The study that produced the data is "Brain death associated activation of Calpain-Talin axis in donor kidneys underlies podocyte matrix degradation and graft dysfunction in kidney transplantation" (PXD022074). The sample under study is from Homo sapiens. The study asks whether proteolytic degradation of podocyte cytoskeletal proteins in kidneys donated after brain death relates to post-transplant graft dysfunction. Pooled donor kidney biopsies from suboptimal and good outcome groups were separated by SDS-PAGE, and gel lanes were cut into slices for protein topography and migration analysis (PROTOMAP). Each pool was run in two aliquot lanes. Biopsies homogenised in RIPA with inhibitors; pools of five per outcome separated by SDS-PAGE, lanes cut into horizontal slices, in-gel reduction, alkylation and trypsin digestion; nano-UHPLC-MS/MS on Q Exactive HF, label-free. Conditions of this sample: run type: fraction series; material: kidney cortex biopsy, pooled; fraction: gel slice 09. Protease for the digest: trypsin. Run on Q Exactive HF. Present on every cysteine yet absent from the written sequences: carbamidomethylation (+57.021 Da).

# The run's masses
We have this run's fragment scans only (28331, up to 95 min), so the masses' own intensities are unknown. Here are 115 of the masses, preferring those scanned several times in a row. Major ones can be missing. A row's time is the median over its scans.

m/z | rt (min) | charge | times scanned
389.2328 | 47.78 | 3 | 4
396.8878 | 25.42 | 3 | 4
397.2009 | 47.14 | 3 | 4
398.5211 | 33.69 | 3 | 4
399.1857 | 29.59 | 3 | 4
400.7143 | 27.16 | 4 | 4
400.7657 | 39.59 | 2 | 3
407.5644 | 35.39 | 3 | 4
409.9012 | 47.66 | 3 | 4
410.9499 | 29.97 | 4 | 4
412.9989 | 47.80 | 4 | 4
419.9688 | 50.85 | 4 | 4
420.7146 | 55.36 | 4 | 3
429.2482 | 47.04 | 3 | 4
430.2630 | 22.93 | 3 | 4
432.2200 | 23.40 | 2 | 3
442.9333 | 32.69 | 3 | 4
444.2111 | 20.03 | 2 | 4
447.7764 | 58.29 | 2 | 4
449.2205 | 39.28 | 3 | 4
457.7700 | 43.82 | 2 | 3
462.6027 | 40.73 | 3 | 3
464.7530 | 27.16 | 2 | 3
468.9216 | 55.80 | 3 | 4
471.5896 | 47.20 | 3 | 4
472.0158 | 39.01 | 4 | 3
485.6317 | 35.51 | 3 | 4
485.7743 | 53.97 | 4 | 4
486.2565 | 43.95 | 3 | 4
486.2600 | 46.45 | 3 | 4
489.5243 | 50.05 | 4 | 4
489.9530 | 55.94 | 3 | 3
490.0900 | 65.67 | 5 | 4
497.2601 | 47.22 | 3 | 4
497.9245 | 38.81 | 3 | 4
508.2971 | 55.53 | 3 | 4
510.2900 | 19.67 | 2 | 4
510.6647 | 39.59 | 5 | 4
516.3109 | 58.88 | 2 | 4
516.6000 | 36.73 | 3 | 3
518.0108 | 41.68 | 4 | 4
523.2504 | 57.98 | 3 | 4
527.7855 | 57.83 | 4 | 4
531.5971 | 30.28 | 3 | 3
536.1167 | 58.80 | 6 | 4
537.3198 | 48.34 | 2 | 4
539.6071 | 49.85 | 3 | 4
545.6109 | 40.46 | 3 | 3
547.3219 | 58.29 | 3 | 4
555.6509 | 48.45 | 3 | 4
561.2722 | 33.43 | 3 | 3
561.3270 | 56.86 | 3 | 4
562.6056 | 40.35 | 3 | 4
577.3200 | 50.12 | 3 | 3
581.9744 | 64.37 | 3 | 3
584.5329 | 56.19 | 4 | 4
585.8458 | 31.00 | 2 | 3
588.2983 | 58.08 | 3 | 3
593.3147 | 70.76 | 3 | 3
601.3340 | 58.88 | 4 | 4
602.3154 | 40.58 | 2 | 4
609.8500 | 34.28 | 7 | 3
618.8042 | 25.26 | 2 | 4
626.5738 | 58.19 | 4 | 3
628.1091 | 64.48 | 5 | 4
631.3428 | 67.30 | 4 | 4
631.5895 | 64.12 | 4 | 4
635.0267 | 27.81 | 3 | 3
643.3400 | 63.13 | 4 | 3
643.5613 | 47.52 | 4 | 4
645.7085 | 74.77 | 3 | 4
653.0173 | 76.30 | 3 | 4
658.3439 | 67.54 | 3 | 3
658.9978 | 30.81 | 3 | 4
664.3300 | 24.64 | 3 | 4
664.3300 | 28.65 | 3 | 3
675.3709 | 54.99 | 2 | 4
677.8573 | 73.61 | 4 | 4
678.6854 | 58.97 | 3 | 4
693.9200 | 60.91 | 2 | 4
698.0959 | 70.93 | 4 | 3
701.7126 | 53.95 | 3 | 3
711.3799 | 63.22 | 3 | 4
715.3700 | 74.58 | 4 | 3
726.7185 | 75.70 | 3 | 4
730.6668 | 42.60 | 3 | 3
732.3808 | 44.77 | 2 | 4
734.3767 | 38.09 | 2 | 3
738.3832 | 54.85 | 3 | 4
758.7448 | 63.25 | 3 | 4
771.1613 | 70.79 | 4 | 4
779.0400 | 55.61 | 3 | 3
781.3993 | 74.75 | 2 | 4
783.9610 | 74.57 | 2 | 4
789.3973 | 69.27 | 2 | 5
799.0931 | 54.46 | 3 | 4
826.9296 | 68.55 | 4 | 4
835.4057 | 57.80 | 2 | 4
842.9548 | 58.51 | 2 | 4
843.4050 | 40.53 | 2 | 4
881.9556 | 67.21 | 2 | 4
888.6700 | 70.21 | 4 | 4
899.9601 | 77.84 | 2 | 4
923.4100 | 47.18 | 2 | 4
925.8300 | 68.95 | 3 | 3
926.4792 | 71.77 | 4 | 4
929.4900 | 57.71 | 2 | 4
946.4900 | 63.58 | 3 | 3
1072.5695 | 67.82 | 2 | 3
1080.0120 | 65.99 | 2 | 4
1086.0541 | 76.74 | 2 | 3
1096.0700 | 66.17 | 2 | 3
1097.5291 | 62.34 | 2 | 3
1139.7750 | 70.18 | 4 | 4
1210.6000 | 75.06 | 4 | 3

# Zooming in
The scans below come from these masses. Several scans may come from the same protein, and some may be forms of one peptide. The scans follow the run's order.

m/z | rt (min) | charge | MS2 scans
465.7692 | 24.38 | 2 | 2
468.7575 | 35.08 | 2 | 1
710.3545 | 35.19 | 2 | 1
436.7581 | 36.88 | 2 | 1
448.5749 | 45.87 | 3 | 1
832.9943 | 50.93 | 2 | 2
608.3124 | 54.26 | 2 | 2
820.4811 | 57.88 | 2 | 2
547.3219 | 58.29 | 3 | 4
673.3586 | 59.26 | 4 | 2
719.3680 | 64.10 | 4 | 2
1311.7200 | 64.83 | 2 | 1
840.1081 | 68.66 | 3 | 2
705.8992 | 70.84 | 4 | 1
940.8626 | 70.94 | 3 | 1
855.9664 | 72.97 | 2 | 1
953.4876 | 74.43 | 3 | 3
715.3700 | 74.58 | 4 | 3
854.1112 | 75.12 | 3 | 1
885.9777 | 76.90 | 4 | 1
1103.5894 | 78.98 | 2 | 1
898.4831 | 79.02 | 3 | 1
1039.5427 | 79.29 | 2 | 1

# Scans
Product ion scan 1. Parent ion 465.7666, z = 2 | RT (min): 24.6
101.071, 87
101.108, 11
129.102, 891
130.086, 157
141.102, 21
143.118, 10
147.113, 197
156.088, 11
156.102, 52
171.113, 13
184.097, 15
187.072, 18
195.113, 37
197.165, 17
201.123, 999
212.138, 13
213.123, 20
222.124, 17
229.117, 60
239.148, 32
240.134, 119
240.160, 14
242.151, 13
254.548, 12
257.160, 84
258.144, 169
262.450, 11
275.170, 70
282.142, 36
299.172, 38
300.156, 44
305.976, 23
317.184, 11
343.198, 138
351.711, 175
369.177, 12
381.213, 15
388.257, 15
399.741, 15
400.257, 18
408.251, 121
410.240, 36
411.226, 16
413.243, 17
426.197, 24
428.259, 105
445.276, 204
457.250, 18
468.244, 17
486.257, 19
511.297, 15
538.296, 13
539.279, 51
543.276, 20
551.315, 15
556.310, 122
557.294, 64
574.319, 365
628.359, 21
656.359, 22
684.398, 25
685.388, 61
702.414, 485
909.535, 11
What it could be:
1) DIKEGLQK | 99%
Peak labels: 147.11: y1, 275.17: y2, 388.26: y3, 445.28: y4, 574.32: y5, 702.41: y6, 351.71: y6^2+, 408.25: y7^2+, 229.12: b2, 486.26: b4, 543.28: b5, 656.36: b6, 129.10: y1-H2O, 130.09: y1-NH3, 257.16: y2-H2O, 258.14: y2-NH3, 556.31: y5-H2O, 557.29: y5-NH3, 684.40: y6-H2O, 685.39: y6-NH3, 343.20: y6-NH3^2+, 399.74: y7-NH3^2+, 468.24: b4-H2O, 201.12: a2, 457.25: prec-NH3^2+, 143.12: internal GL-CO, 171.11: internal GL, 187.07: internal EG, 242.15: internal LQ, 299.17: internal GLQ, 300.16: internal EGL, 101.07: imm(Q), 101.11: imm(K)

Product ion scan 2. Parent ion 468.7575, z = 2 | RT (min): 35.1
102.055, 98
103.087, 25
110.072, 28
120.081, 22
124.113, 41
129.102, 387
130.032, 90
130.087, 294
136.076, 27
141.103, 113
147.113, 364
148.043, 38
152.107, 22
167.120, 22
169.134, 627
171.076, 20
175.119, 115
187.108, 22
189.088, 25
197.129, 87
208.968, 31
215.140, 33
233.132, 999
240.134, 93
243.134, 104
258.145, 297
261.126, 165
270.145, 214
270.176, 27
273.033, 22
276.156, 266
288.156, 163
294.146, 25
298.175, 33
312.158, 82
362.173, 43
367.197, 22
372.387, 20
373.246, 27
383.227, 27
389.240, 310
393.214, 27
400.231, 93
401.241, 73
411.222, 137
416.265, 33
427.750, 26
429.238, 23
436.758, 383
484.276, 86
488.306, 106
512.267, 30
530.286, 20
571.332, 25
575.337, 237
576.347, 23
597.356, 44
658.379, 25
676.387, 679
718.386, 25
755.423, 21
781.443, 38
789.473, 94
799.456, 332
What it could be:
1) M(+15.99)ITSVLEK | 99%
Peak labels: 147.11: y1, 276.16: y2, 389.24: y3, 488.31: y4, 575.34: y5, 676.39: y6, 789.47: y7, 261.13: b2, 362.17: b3, 129.10: y1-H2O, 130.09: y1-NH3, 258.15: y2-H2O, 658.38: y6-H2O, 197.13: b2-CH4SO, 298.18: b3-CH4SO, 484.28: b5-CH4SO, 597.36: b6-CH4SO, 233.13: a2, 436.76: prec-CH4SO^2+, 171.08: internal TS-H2O, 187.11: internal SV, 189.09: internal TS, 215.14: internal IT, 243.13: internal LE, 270.15: internal TSV-H2O, 288.16: internal TSV, 401.24: internal ITSV, 102.06: imm(E)

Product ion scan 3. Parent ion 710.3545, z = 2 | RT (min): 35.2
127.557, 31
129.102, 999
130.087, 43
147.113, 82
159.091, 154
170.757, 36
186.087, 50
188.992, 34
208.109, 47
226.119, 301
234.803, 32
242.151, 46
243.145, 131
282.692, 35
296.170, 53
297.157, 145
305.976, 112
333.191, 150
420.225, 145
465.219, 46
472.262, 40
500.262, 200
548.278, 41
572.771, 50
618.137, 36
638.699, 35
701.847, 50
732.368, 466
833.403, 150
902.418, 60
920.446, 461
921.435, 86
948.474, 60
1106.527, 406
What it could be:
1) ANKWSTPSGASWK | 99%
Peak labels: 147.11: y1, 333.19: y2, 420.23: y3, 548.28: y5, 732.37: y7, 833.40: y8, 920.45: y9, 1106.53: y10, 186.09: b2, 500.26: b4, 129.10: y1-H2O, 130.09: y1-NH3, 296.17: b3-H2O, 297.16: b3-NH3, 701.85: prec-NH3^2+, 243.15: internal NK, 159.09: imm(W)

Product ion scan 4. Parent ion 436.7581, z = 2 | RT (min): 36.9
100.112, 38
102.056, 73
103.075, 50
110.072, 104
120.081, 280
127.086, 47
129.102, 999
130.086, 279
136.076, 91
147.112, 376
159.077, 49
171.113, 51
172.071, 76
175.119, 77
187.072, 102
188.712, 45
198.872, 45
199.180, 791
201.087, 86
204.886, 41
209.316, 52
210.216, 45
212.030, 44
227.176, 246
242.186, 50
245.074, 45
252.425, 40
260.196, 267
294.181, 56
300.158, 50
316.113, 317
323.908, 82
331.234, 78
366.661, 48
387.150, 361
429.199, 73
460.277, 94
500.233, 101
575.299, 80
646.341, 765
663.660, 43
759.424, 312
What it could be:
1) ILADEALK | 99%
Peak labels: 147.11: y1, 260.20: y2, 331.23: y3, 460.28: y4, 575.30: y5, 646.34: y6, 759.42: y7, 227.18: b2, 129.10: y1-H2O, 130.09: y1-NH3, 242.19: y2-H2O, 199.18: a2, 159.08: internal AD-CO, 187.07: internal AD, 201.09: internal EA, 300.16: internal LAD, 316.11: internal ADE, 387.15: internal ADEA, 429.20: internal LADE, 102.06: imm(E)

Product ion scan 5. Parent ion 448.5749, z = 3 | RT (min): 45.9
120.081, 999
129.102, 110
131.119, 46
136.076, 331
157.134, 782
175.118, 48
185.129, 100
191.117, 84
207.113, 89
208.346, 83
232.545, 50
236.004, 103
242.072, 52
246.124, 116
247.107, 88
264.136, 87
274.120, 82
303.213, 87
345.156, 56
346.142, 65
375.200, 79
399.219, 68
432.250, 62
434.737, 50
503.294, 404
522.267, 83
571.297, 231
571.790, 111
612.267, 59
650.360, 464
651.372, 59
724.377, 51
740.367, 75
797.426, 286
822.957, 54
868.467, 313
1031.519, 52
What it could be:
1) ALQYAFFAERK | 99%
Peak labels: 303.21: y2, 432.25: y3, 503.29: y4, 650.36: y5, 797.43: y6, 399.22: y6^2+, 868.47: y7, 434.74: y7^2+, 1031.52: y8, 185.13: b2, 129.10: y1-H2O, 571.30: y9-H2O^2+, 571.79: y9-NH3^2+, 157.13: a2, 120.08: imm(F), 136.08: imm(Y)

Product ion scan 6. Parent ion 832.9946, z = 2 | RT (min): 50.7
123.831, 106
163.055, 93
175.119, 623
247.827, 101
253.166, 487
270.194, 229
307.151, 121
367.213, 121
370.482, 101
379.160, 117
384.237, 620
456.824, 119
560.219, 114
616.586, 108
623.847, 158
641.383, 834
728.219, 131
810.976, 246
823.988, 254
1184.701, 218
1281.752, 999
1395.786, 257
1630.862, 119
What it could be:
1) LRNPPVNAISTTLLR | 90%
Peak labels: 175.12: y1, 1184.70: y11, 1281.75: y12, 641.38: y12^2+, 1395.79: y13, 270.19: b2, 384.24: b3, 253.17: b2-NH3, 367.21: b3-NH3, 623.85: b12-H2O^2+, 823.99: prec-H2O^2+

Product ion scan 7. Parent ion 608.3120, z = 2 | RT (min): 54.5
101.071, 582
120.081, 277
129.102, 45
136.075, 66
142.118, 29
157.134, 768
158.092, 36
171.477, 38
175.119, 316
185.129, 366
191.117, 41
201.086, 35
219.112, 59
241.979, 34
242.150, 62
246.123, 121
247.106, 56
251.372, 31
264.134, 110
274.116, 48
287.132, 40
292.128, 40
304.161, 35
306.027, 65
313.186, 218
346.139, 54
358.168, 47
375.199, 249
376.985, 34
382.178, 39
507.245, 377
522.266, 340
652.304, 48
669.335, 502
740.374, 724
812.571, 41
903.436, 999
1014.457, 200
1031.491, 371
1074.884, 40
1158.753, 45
Against scan 5, the neutral mass is about 128.09 Da lighter. Recurring here: that scan's b2. Moved by the same mass: scan 5's y2 to 175.12 (y1 here), y3 to 304.16 (y2 here), y4 to 375.20 (y3 here), y5 to 522.27 (y4 here), y6 to 669.34 (y5 here).
What it could be:
1) ALQYAFFAER | 99%
Peak labels: 175.12: y1, 304.16: y2, 375.20: y3, 522.27: y4, 669.34: y5, 740.37: y6, 903.44: y7, 1031.49: y8, 185.13: b2, 313.19: b3, 158.09: y1-NH3, 287.13: y2-NH3, 358.17: y3-NH3, 652.30: y5-NH3, 1014.46: y8-NH3, 507.25: y8-H2O^2+, 157.13: a2, 191.12: internal AF-CO, 201.09: internal AE, 219.11: internal AF, 242.15: internal LQ, 264.13: internal QY-CO, 292.13: internal QY, 382.18: internal YAF, 101.07: imm(Q), 120.08: imm(F), 136.08: imm(Y)

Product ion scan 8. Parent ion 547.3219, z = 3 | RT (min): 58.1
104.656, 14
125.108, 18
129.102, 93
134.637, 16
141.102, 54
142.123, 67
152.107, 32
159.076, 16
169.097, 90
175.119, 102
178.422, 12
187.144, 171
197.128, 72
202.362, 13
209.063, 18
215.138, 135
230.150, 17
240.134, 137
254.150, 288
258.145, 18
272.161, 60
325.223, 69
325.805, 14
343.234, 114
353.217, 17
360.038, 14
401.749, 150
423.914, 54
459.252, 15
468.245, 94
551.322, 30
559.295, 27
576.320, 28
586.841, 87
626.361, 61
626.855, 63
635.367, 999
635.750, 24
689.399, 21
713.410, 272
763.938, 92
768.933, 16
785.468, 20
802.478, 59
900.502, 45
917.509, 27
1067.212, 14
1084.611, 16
What it could be:
1) LTGVPAALDLITSGRR | 99%
Peak labels: 175.12: y1, 576.32: y5, 689.40: y6, 802.48: y7, 401.75: y7^2+, 917.51: y8, 551.32: y10^2+, 586.84: y11^2+, 635.37: y12^2+, 713.41: y14^2+, 763.94: y15^2+, 215.14: b2, 272.16: b3, 559.30: y5-NH3, 785.47: y7-NH3, 1084.61: y10-NH3, 626.36: y12-H2O^2+, 626.86: y12-NH3^2+, 197.13: b2-H2O, 254.15: b3-H2O, 353.22: b4-H2O, 187.14: a2, 141.10: internal PA-CO, 159.08: internal TG, 169.10: internal PA, 240.13: internal PAA, 258.15: internal TGV, 468.25: internal PAALD

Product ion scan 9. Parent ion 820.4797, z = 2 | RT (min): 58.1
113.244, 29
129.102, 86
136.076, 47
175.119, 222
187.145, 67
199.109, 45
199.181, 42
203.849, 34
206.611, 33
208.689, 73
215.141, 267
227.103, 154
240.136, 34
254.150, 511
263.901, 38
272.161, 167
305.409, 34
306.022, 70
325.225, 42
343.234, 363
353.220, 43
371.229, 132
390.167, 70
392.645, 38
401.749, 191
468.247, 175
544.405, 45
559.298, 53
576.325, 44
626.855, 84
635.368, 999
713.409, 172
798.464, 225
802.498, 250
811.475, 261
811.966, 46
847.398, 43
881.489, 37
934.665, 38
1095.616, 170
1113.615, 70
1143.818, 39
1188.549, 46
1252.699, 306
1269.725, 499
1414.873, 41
Same neutral mass as scan 8, in a different charge state and at about the same time. Shared peaks include that scan's b2, b3, y1, y5, y12^2+ and y14^2+.
What it could be:
1) LTGVPAALDLITSGRR | 90%
Peak labels: 175.12: y1, 576.33: y5, 802.50: y7, 1269.73: y12, 635.37: y12^2+, 713.41: y14^2+, 215.14: b2, 272.16: b3, 371.23: b4, 1252.70: b13, 559.30: y5-NH3, 626.86: y12-NH3^2+, 254.15: b3-H2O, 353.22: b4-H2O, 187.15: a2, 343.23: a4, 811.48: prec-H2O^2+, 811.97: prec-NH3^2+, 240.14: internal PAA, 468.25: internal PAALD

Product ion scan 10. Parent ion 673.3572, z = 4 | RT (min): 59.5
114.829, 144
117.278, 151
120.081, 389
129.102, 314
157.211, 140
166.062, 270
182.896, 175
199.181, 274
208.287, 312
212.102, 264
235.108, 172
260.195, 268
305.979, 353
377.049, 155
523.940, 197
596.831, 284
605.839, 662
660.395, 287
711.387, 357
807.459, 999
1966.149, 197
What it could be:
1) RLCNKPIQSLPNM(+15.99)DSIFSEALLK | 60%
Peak labels: 260.20: y2, 660.40: y6, 807.46: y7, 605.84: b10^2+, 711.39: b12^2+, 129.10: y1-H2O, 596.83: b10-H2O^2+, 212.10: internal PN, 235.11: internal FS, 120.08: imm(F)

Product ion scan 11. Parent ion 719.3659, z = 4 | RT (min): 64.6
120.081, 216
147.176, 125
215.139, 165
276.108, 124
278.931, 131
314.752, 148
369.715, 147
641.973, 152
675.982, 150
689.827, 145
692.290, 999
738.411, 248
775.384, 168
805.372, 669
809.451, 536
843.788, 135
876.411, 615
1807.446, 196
What it could be:
1) NEKPVVAAIQGM(+15.99)AFGGGLELALGCHYR | 60%
Peak labels: 692.29: y5, 805.37: y6, 876.41: y7, 775.38: y14^2+, 738.41: b7, 369.72: b7^2+, 809.45: b8, 120.08: imm(F)

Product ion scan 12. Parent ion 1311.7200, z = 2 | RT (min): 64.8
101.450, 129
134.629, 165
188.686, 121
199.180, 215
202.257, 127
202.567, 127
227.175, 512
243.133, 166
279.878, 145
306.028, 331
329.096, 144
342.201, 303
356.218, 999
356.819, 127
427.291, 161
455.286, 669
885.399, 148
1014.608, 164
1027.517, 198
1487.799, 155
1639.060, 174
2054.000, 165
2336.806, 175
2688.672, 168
What it could be:
1) LLEVIPSQYSSPTTIATVMNLSKK as its M+2 isotope | 40%
2) LLEVIPSQYSSPTTIATVMN(+0.98)LSKK as its M+1 isotope | 10%
3) LLEVIPSQ(+0.98)YSSPTTIATVMNLSKK as its M+1 isotope | 5%
The 1 Da shift has two readings: isotope or deamidation.
Peak labels for the leading candidate: 227.18: b2, 356.22: b3, 455.29: b4, 199.18: a2, 427.29: a4, 243.13: internal LE, 342.20: internal LEV

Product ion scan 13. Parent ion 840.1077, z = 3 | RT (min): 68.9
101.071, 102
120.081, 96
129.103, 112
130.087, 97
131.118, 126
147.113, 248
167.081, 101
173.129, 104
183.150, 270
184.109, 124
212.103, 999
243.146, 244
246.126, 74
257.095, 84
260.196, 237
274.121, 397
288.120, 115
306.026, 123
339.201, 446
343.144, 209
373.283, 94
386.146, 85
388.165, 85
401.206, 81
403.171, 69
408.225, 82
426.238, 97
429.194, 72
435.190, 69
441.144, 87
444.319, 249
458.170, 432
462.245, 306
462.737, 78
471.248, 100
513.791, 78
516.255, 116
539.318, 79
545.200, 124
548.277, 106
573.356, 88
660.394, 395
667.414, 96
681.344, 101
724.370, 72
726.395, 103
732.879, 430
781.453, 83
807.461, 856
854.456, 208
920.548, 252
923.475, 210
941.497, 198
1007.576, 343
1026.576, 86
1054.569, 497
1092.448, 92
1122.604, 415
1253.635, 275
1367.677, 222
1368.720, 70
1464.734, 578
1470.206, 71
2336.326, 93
What it could be:
1) LCNKPIQSLPNMDSIFSEALLK | 99%
Peak labels: 147.11: y1, 260.20: y2, 373.28: y3, 444.32: y4, 573.36: y5, 660.39: y6, 807.46: y7, 920.55: y8, 1007.58: y9, 1122.60: y10, 1253.64: y11, 1367.68: y12, 1464.73: y13, 732.88: y13^2+, 274.12: b2, 388.17: b3, 516.26: b4, 726.40: b6, 854.46: b7, 941.50: b8, 471.25: b8^2+, 1054.57: b9, 129.10: y1-H2O, 130.09: y1-NH3, 724.37: y13-NH3^2+, 923.48: b8-H2O, 462.25: b8-H2O^2+, 462.74: b8-NH3^2+, 246.13: a2, 1026.58: a9, 184.11: internal PN-CO, 212.10: internal PN, 243.15: internal NK, 288.12: internal SEA, 339.20: internal PIQ, 343.14: internal PNM, 401.21: internal SEAL, 435.19: internal FSEA, 458.17: internal PNMD, 539.32: internal PIQSL, 545.20: internal PNMDS, 101.07: imm(Q), 120.08: imm(F)

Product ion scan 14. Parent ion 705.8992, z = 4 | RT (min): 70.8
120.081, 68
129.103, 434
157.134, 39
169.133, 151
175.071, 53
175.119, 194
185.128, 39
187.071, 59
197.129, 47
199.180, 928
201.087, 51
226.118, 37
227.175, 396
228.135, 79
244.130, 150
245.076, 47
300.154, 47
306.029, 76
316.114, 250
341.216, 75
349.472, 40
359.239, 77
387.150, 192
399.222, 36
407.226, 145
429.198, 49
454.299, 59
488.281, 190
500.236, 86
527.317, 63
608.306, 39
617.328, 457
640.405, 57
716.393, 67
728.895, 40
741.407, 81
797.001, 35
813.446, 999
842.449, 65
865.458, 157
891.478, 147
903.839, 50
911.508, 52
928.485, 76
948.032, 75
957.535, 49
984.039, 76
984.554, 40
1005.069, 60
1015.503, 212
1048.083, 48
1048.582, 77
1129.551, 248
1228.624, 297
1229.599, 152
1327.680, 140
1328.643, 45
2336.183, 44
What it could be:
1) ILADEALKLGILDKVVNSDPVEEAIR | 99%
Peak labels: 175.12: y1, 359.24: y3, 488.28: y4, 617.33: y5, 716.39: y6, 813.45: y7, 407.23: y7^2+, 928.49: y8, 1015.50: y9, 1129.55: y10, 1228.62: y11, 1327.68: y12, 842.45: y15^2+, 984.04: y18^2+, 1048.08: y19^2+, 227.18: b2, 199.18: a2, 157.13: internal LA-CO, 169.13: internal PV-CO, 185.13: internal LA, 187.07: internal AD, 197.13: internal PV, 201.09: internal EA, 244.13: internal DK, 245.08: internal DE, 300.15: internal LAD, 316.11: internal ADE, 387.15: internal ADEA, 399.22: internal GILD, 429.20: internal LADE, 1048.58: y19^2+ 13C

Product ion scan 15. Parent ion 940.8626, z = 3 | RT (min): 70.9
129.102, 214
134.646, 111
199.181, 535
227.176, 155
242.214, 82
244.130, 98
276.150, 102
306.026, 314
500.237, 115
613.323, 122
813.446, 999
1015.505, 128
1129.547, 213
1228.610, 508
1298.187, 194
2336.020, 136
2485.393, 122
Same neutral mass as scan 14, at another charge and at about the same time. Shared peaks include that scan's b2, y7, y9, y10 and y11.
What it could be:
1) ILADEALKLGILDKVVNSDPVEEAIR | 60%
Peak labels: 813.45: y7, 1015.51: y9, 1129.55: y10, 1228.61: y11, 227.18: b2, 613.32: b6, 199.18: a2, 244.13: internal DK

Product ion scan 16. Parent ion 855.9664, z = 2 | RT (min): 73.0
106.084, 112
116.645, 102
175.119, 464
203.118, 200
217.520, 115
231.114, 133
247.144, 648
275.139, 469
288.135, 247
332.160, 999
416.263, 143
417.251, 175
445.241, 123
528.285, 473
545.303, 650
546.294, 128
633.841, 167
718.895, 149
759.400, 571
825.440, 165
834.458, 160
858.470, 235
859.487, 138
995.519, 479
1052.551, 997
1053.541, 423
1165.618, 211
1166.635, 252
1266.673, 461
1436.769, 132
What it could be:
1) (+26.02)-TFGLTLGHVVDEIQR | 80%
Peak labels: 175.12: y1, 416.26: y3, 545.30: y4, 759.40: y6, 858.47: y7, 995.52: y8, 1052.55: y9, 1165.62: y10, 1266.67: y11, 633.84: y11^2+, 1436.77: y13, 718.90: y13^2+, 275.14: b2, 332.16: b3, 445.24: b4, 546.29: b5, 1166.64: b11, 528.29: b5-H2O, 247.14: a2, 417.25: a4

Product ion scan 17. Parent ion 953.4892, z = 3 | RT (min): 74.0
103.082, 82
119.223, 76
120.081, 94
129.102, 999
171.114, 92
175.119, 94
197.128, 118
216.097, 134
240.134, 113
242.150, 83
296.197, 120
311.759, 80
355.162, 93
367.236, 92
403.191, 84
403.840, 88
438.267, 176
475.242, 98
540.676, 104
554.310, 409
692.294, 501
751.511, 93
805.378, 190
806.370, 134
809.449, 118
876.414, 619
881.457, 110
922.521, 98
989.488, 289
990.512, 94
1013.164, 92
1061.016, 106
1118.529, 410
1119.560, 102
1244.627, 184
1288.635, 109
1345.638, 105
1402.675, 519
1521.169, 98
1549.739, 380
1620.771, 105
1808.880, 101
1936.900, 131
What it could be:
1) NEKPVVAAIQGMAFGGGLELALGCHYR | 99%
Peak labels: 175.12: y1, 475.24: y3, 692.29: y5, 805.38: y6, 403.19: y6^2+, 876.41: y7, 989.49: y8, 1118.53: y9, 1288.64: y11, 1402.68: y13, 1549.74: y14, 1620.77: y15, 1808.88: y17, 1936.90: y18, 1061.02: y20^2+, 809.45: b8, 922.52: b9, 554.31: b11^2+, 355.16: b3-NH3, 216.10: a2, 171.11: internal VA, 197.13: internal PV, 242.15: internal IQ, 296.20: internal PVV, 438.27: internal PVVAA, 120.08: imm(F)

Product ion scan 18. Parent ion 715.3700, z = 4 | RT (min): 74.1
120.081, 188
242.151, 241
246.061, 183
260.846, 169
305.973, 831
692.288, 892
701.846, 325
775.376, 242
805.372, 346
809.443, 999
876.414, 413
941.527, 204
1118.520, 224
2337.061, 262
Same neutral mass as scan 17, in a different charge state and at about the same time. Recurring here: scan 17's b8, y5, y6, y7 and y9.
What it could be:
1) NEKPVVAAIQGMAFGGGLELALGCHYR | 90%
Peak labels: 692.29: y5, 805.37: y6, 876.41: y7, 1118.52: y9, 701.85: y13^2+, 775.38: y14^2+, 809.44: b8, 120.08: imm(F)

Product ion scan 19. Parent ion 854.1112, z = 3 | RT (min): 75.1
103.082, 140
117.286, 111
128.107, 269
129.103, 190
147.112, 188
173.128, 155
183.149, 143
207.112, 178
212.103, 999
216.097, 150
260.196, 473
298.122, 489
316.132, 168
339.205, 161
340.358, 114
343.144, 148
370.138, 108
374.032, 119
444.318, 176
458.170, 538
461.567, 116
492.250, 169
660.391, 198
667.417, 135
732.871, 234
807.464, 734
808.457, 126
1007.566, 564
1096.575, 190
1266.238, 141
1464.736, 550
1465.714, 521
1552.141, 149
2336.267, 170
What it could be:
1) (+42.01)-LCNKPIQSLPNMDSIFSEALLK | 35%
Peak labels: 147.11: y1, 260.20: y2, 444.32: y4, 660.39: y6, 807.46: y7, 1007.57: y9, 1464.74: y13, 732.87: y13^2+, 316.13: b2, 492.25: b8^2+, 1096.58: b9, 129.10: y1-H2O, 298.12: b2-H2O, 128.11: a1, 212.10: internal PN, 216.10: internal QS, 343.14: internal PNM, 458.17: internal PNMD

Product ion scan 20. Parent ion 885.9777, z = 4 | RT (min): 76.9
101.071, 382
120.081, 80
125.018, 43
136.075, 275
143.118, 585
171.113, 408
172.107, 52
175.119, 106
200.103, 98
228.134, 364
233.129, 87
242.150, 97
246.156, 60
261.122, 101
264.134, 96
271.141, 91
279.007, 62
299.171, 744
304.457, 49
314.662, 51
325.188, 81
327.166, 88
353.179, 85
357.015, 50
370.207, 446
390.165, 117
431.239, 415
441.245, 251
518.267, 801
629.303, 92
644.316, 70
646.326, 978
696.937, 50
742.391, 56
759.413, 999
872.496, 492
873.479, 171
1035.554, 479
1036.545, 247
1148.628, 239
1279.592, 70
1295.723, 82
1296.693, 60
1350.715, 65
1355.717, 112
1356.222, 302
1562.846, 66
What it could be:
1) AVQAAVQYPYEVGIKKEEELFLYLLQSGQAR | 99%
Peak labels: 175.12: y1, 246.16: y2, 431.24: y4, 518.27: y5, 646.33: y6, 759.41: y7, 872.50: y8, 1035.55: y9, 1148.63: y10, 1295.72: y11, 1355.72: y23^2+, 171.11: b2, 299.17: b3, 370.21: b4, 441.25: b5, 873.48: b16^2+, 629.30: y6-NH3, 314.66: y6-H2O^2+, 742.39: y7-NH3, 353.18: b4-NH3, 143.12: a2, 172.11: internal QA-CO, 200.10: internal QA, 228.13: internal VQ, 233.13: internal YP-CO, 242.15: internal LQ, 261.12: internal YP, 271.14: internal QAA, 390.17: internal PYE, 101.07: imm(Q), 120.08: imm(F), 136.08: imm(Y), 1356.22: y23^2+ 13C

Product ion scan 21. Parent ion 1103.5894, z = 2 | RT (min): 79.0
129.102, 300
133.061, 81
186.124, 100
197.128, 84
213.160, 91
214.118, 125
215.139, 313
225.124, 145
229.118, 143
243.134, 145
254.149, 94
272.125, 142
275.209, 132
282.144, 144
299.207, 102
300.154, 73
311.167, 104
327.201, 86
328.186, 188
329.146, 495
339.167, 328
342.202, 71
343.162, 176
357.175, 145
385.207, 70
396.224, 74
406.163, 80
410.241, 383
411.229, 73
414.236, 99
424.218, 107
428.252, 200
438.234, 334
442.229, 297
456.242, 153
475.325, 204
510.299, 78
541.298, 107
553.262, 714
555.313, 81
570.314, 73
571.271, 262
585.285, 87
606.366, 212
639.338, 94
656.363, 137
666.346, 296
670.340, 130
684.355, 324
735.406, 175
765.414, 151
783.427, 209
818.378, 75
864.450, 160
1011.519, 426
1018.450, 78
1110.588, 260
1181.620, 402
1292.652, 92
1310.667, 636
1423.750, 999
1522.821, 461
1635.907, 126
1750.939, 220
What it could be:
1) ELGGVDLVIEAVFEEMSLKK | 99%
Peak labels: 275.21: y2, 475.33: y4, 606.37: y5, 735.41: y6, 864.45: y7, 1011.52: y8, 1110.59: y9, 1181.62: y10, 1310.67: y11, 1423.75: y12, 1522.82: y13, 1635.91: y14, 1750.94: y15, 243.13: b2, 300.15: b3, 357.18: b4, 456.24: b5, 571.27: b6, 684.36: b7, 783.43: b8, 129.10: y1-H2O, 1292.65: y11-H2O, 225.12: b2-H2O, 282.14: b3-H2O, 339.17: b4-H2O, 438.23: b5-H2O, 553.26: b6-H2O, 666.35: b7-H2O, 765.41: b8-H2O, 215.14: a2, 428.25: a5, 656.36: a7, 213.16: internal LV, 214.12: internal GGV, 229.12: internal DL, 272.13: internal GVD, 327.20: internal LGGV, 328.19: internal VDL, 329.15: internal GGVD, 342.20: internal VIE, 385.21: internal GVDL, 406.16: internal FEE

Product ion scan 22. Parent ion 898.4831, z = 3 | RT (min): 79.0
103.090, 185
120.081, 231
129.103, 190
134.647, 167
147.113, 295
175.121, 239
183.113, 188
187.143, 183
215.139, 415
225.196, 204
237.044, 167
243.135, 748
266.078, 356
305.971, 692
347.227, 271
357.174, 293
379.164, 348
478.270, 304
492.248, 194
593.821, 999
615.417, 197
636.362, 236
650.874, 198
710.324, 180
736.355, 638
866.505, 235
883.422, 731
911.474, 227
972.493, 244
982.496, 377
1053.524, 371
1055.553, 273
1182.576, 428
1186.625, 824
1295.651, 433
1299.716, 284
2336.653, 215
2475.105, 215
What it could be:
1) LTSSVKELGGVDLVIEAVFEEMSLK | 99%
Peak labels: 147.11: y1, 347.23: y3, 478.27: y4, 736.36: y6, 883.42: y7, 982.50: y8, 1053.52: y9, 1182.58: y10, 1295.65: y11, 215.14: b2, 1186.63: b12, 593.82: b12^2+, 1299.72: b13, 129.10: y1-H2O, 187.14: a2, 243.14: internal EL, 120.08: imm(F)

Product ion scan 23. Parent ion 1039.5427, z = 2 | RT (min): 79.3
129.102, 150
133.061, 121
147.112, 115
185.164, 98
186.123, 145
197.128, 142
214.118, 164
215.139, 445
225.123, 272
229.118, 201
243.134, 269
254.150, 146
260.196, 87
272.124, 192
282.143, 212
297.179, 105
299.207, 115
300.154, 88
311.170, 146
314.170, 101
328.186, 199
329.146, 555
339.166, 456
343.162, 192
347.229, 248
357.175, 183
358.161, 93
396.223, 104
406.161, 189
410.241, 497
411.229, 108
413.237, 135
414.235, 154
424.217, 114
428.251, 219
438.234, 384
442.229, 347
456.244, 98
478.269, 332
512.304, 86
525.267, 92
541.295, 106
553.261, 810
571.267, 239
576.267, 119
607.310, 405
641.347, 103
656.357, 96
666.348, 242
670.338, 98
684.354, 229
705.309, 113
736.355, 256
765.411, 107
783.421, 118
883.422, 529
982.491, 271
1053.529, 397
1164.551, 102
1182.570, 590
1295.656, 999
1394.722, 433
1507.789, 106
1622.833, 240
Relative to scan 21, the neutral mass is about 128.09 Da lighter. Recurring here: that scan's b2, b3, b4, b5, b6, b7 and b8. Moved by the same mass: that scan's y2 to 147.11 (y1 here), y4 to 347.23 (y3 here), y5 to 478.27 (y4 here), y6 to 607.31 (y5 here), y7 to 736.36 (y6 here).
What it could be:
1) ELGGVDLVIEAVFEEMSLK | 99%
Peak labels: 147.11: y1, 260.20: y2, 347.23: y3, 478.27: y4, 607.31: y5, 736.36: y6, 883.42: y7, 982.49: y8, 1053.53: y9, 1182.57: y10, 1295.66: y11, 1394.72: y12, 1507.79: y13, 1622.83: y14, 243.13: b2, 300.15: b3, 357.18: b4, 456.24: b5, 571.27: b6, 684.35: b7, 783.42: b8, 129.10: y1-H2O, 1164.55: y10-H2O, 225.12: b2-H2O, 282.14: b3-H2O, 339.17: b4-H2O, 438.23: b5-H2O, 553.26: b6-H2O, 666.35: b7-H2O, 765.41: b8-H2O, 215.14: a2, 428.25: a5, 656.36: a7, 214.12: internal GGV, 229.12: internal DL, 272.12: internal GVD, 314.17: internal IEA, 328.19: internal VDL, 329.15: internal GGVD, 406.16: internal FEE, 413.24: internal VIEA

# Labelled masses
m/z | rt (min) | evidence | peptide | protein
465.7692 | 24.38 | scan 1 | DIKEGLQK | EHHADH
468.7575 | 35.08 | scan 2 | M(+15.99)ITSVLEK | EHHADH
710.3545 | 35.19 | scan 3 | ANKWSTPSGASWK | EHHADH
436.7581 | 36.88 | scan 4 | ILADEALK | EHHADH
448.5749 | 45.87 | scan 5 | ALQYAFFAERK | EHHADH
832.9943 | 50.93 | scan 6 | LRNPPVNAISTTLLR | EHHADH
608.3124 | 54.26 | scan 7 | ALQYAFFAER | EHHADH
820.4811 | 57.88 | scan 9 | LTGVPAALDLITSGRR | EHHADH
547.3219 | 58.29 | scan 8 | LTGVPAALDLITSGRR | EHHADH
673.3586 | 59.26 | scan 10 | RLCNKPIQSLPNM(+15.99)DSIFSEALLK (uncertain) | EHHADH, if the peptide is right
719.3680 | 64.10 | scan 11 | NEKPVVAAIQGM(+15.99)AFGGGLELALGCHYR (uncertain) | EHHADH, if the peptide is right
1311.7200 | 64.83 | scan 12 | LLEVIPSQYSSPTTIATVMNLSKK as its M+2 isotope (only a guess) | EHHADH, if the peptide is right
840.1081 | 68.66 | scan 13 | LCNKPIQSLPNMDSIFSEALLK | EHHADH
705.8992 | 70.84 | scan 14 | ILADEALKLGILDKVVNSDPVEEAIR | EHHADH
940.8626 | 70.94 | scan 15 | ILADEALKLGILDKVVNSDPVEEAIR (uncertain) | EHHADH, if the peptide is right
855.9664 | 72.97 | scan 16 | (+26.02)-TFGLTLGHVVDEIQR (uncertain) | EHHADH, if the peptide is right
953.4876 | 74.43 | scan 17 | NEKPVVAAIQGMAFGGGLELALGCHYR | EHHADH
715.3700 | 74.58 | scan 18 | NEKPVVAAIQGMAFGGGLELALGCHYR | EHHADH
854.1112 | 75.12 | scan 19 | (+42.01)-LCNKPIQSLPNMDSIFSEALLK (only a guess) | EHHADH, if the peptide is right
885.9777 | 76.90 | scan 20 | AVQAAVQYPYEVGIKKEEELFLYLLQSGQAR | EHHADH
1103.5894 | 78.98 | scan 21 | ELGGVDLVIEAVFEEMSLKK | EHHADH
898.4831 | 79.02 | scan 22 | LTSSVKELGGVDLVIEAVFEEMSLK | EHHADH
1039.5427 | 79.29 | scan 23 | ELGGVDLVIEAVFEEMSLK | EHHADH

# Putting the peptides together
- Scans 1, 2, 3, 4, 5, 6, 7, 8, 9, 13, 14, 17, 18, 20, 21, 22 and 23: 15 peptides of Peroxisomal bifunctional enzyme (EHHADH, Q08426). These scans cover residues 16-38, 86-112, 142-183, 198-219, 236-290, 339-346 and 365-390 of its 723 residues. Scans 10, 11, 12, 15, 16 and 19 may belong here too.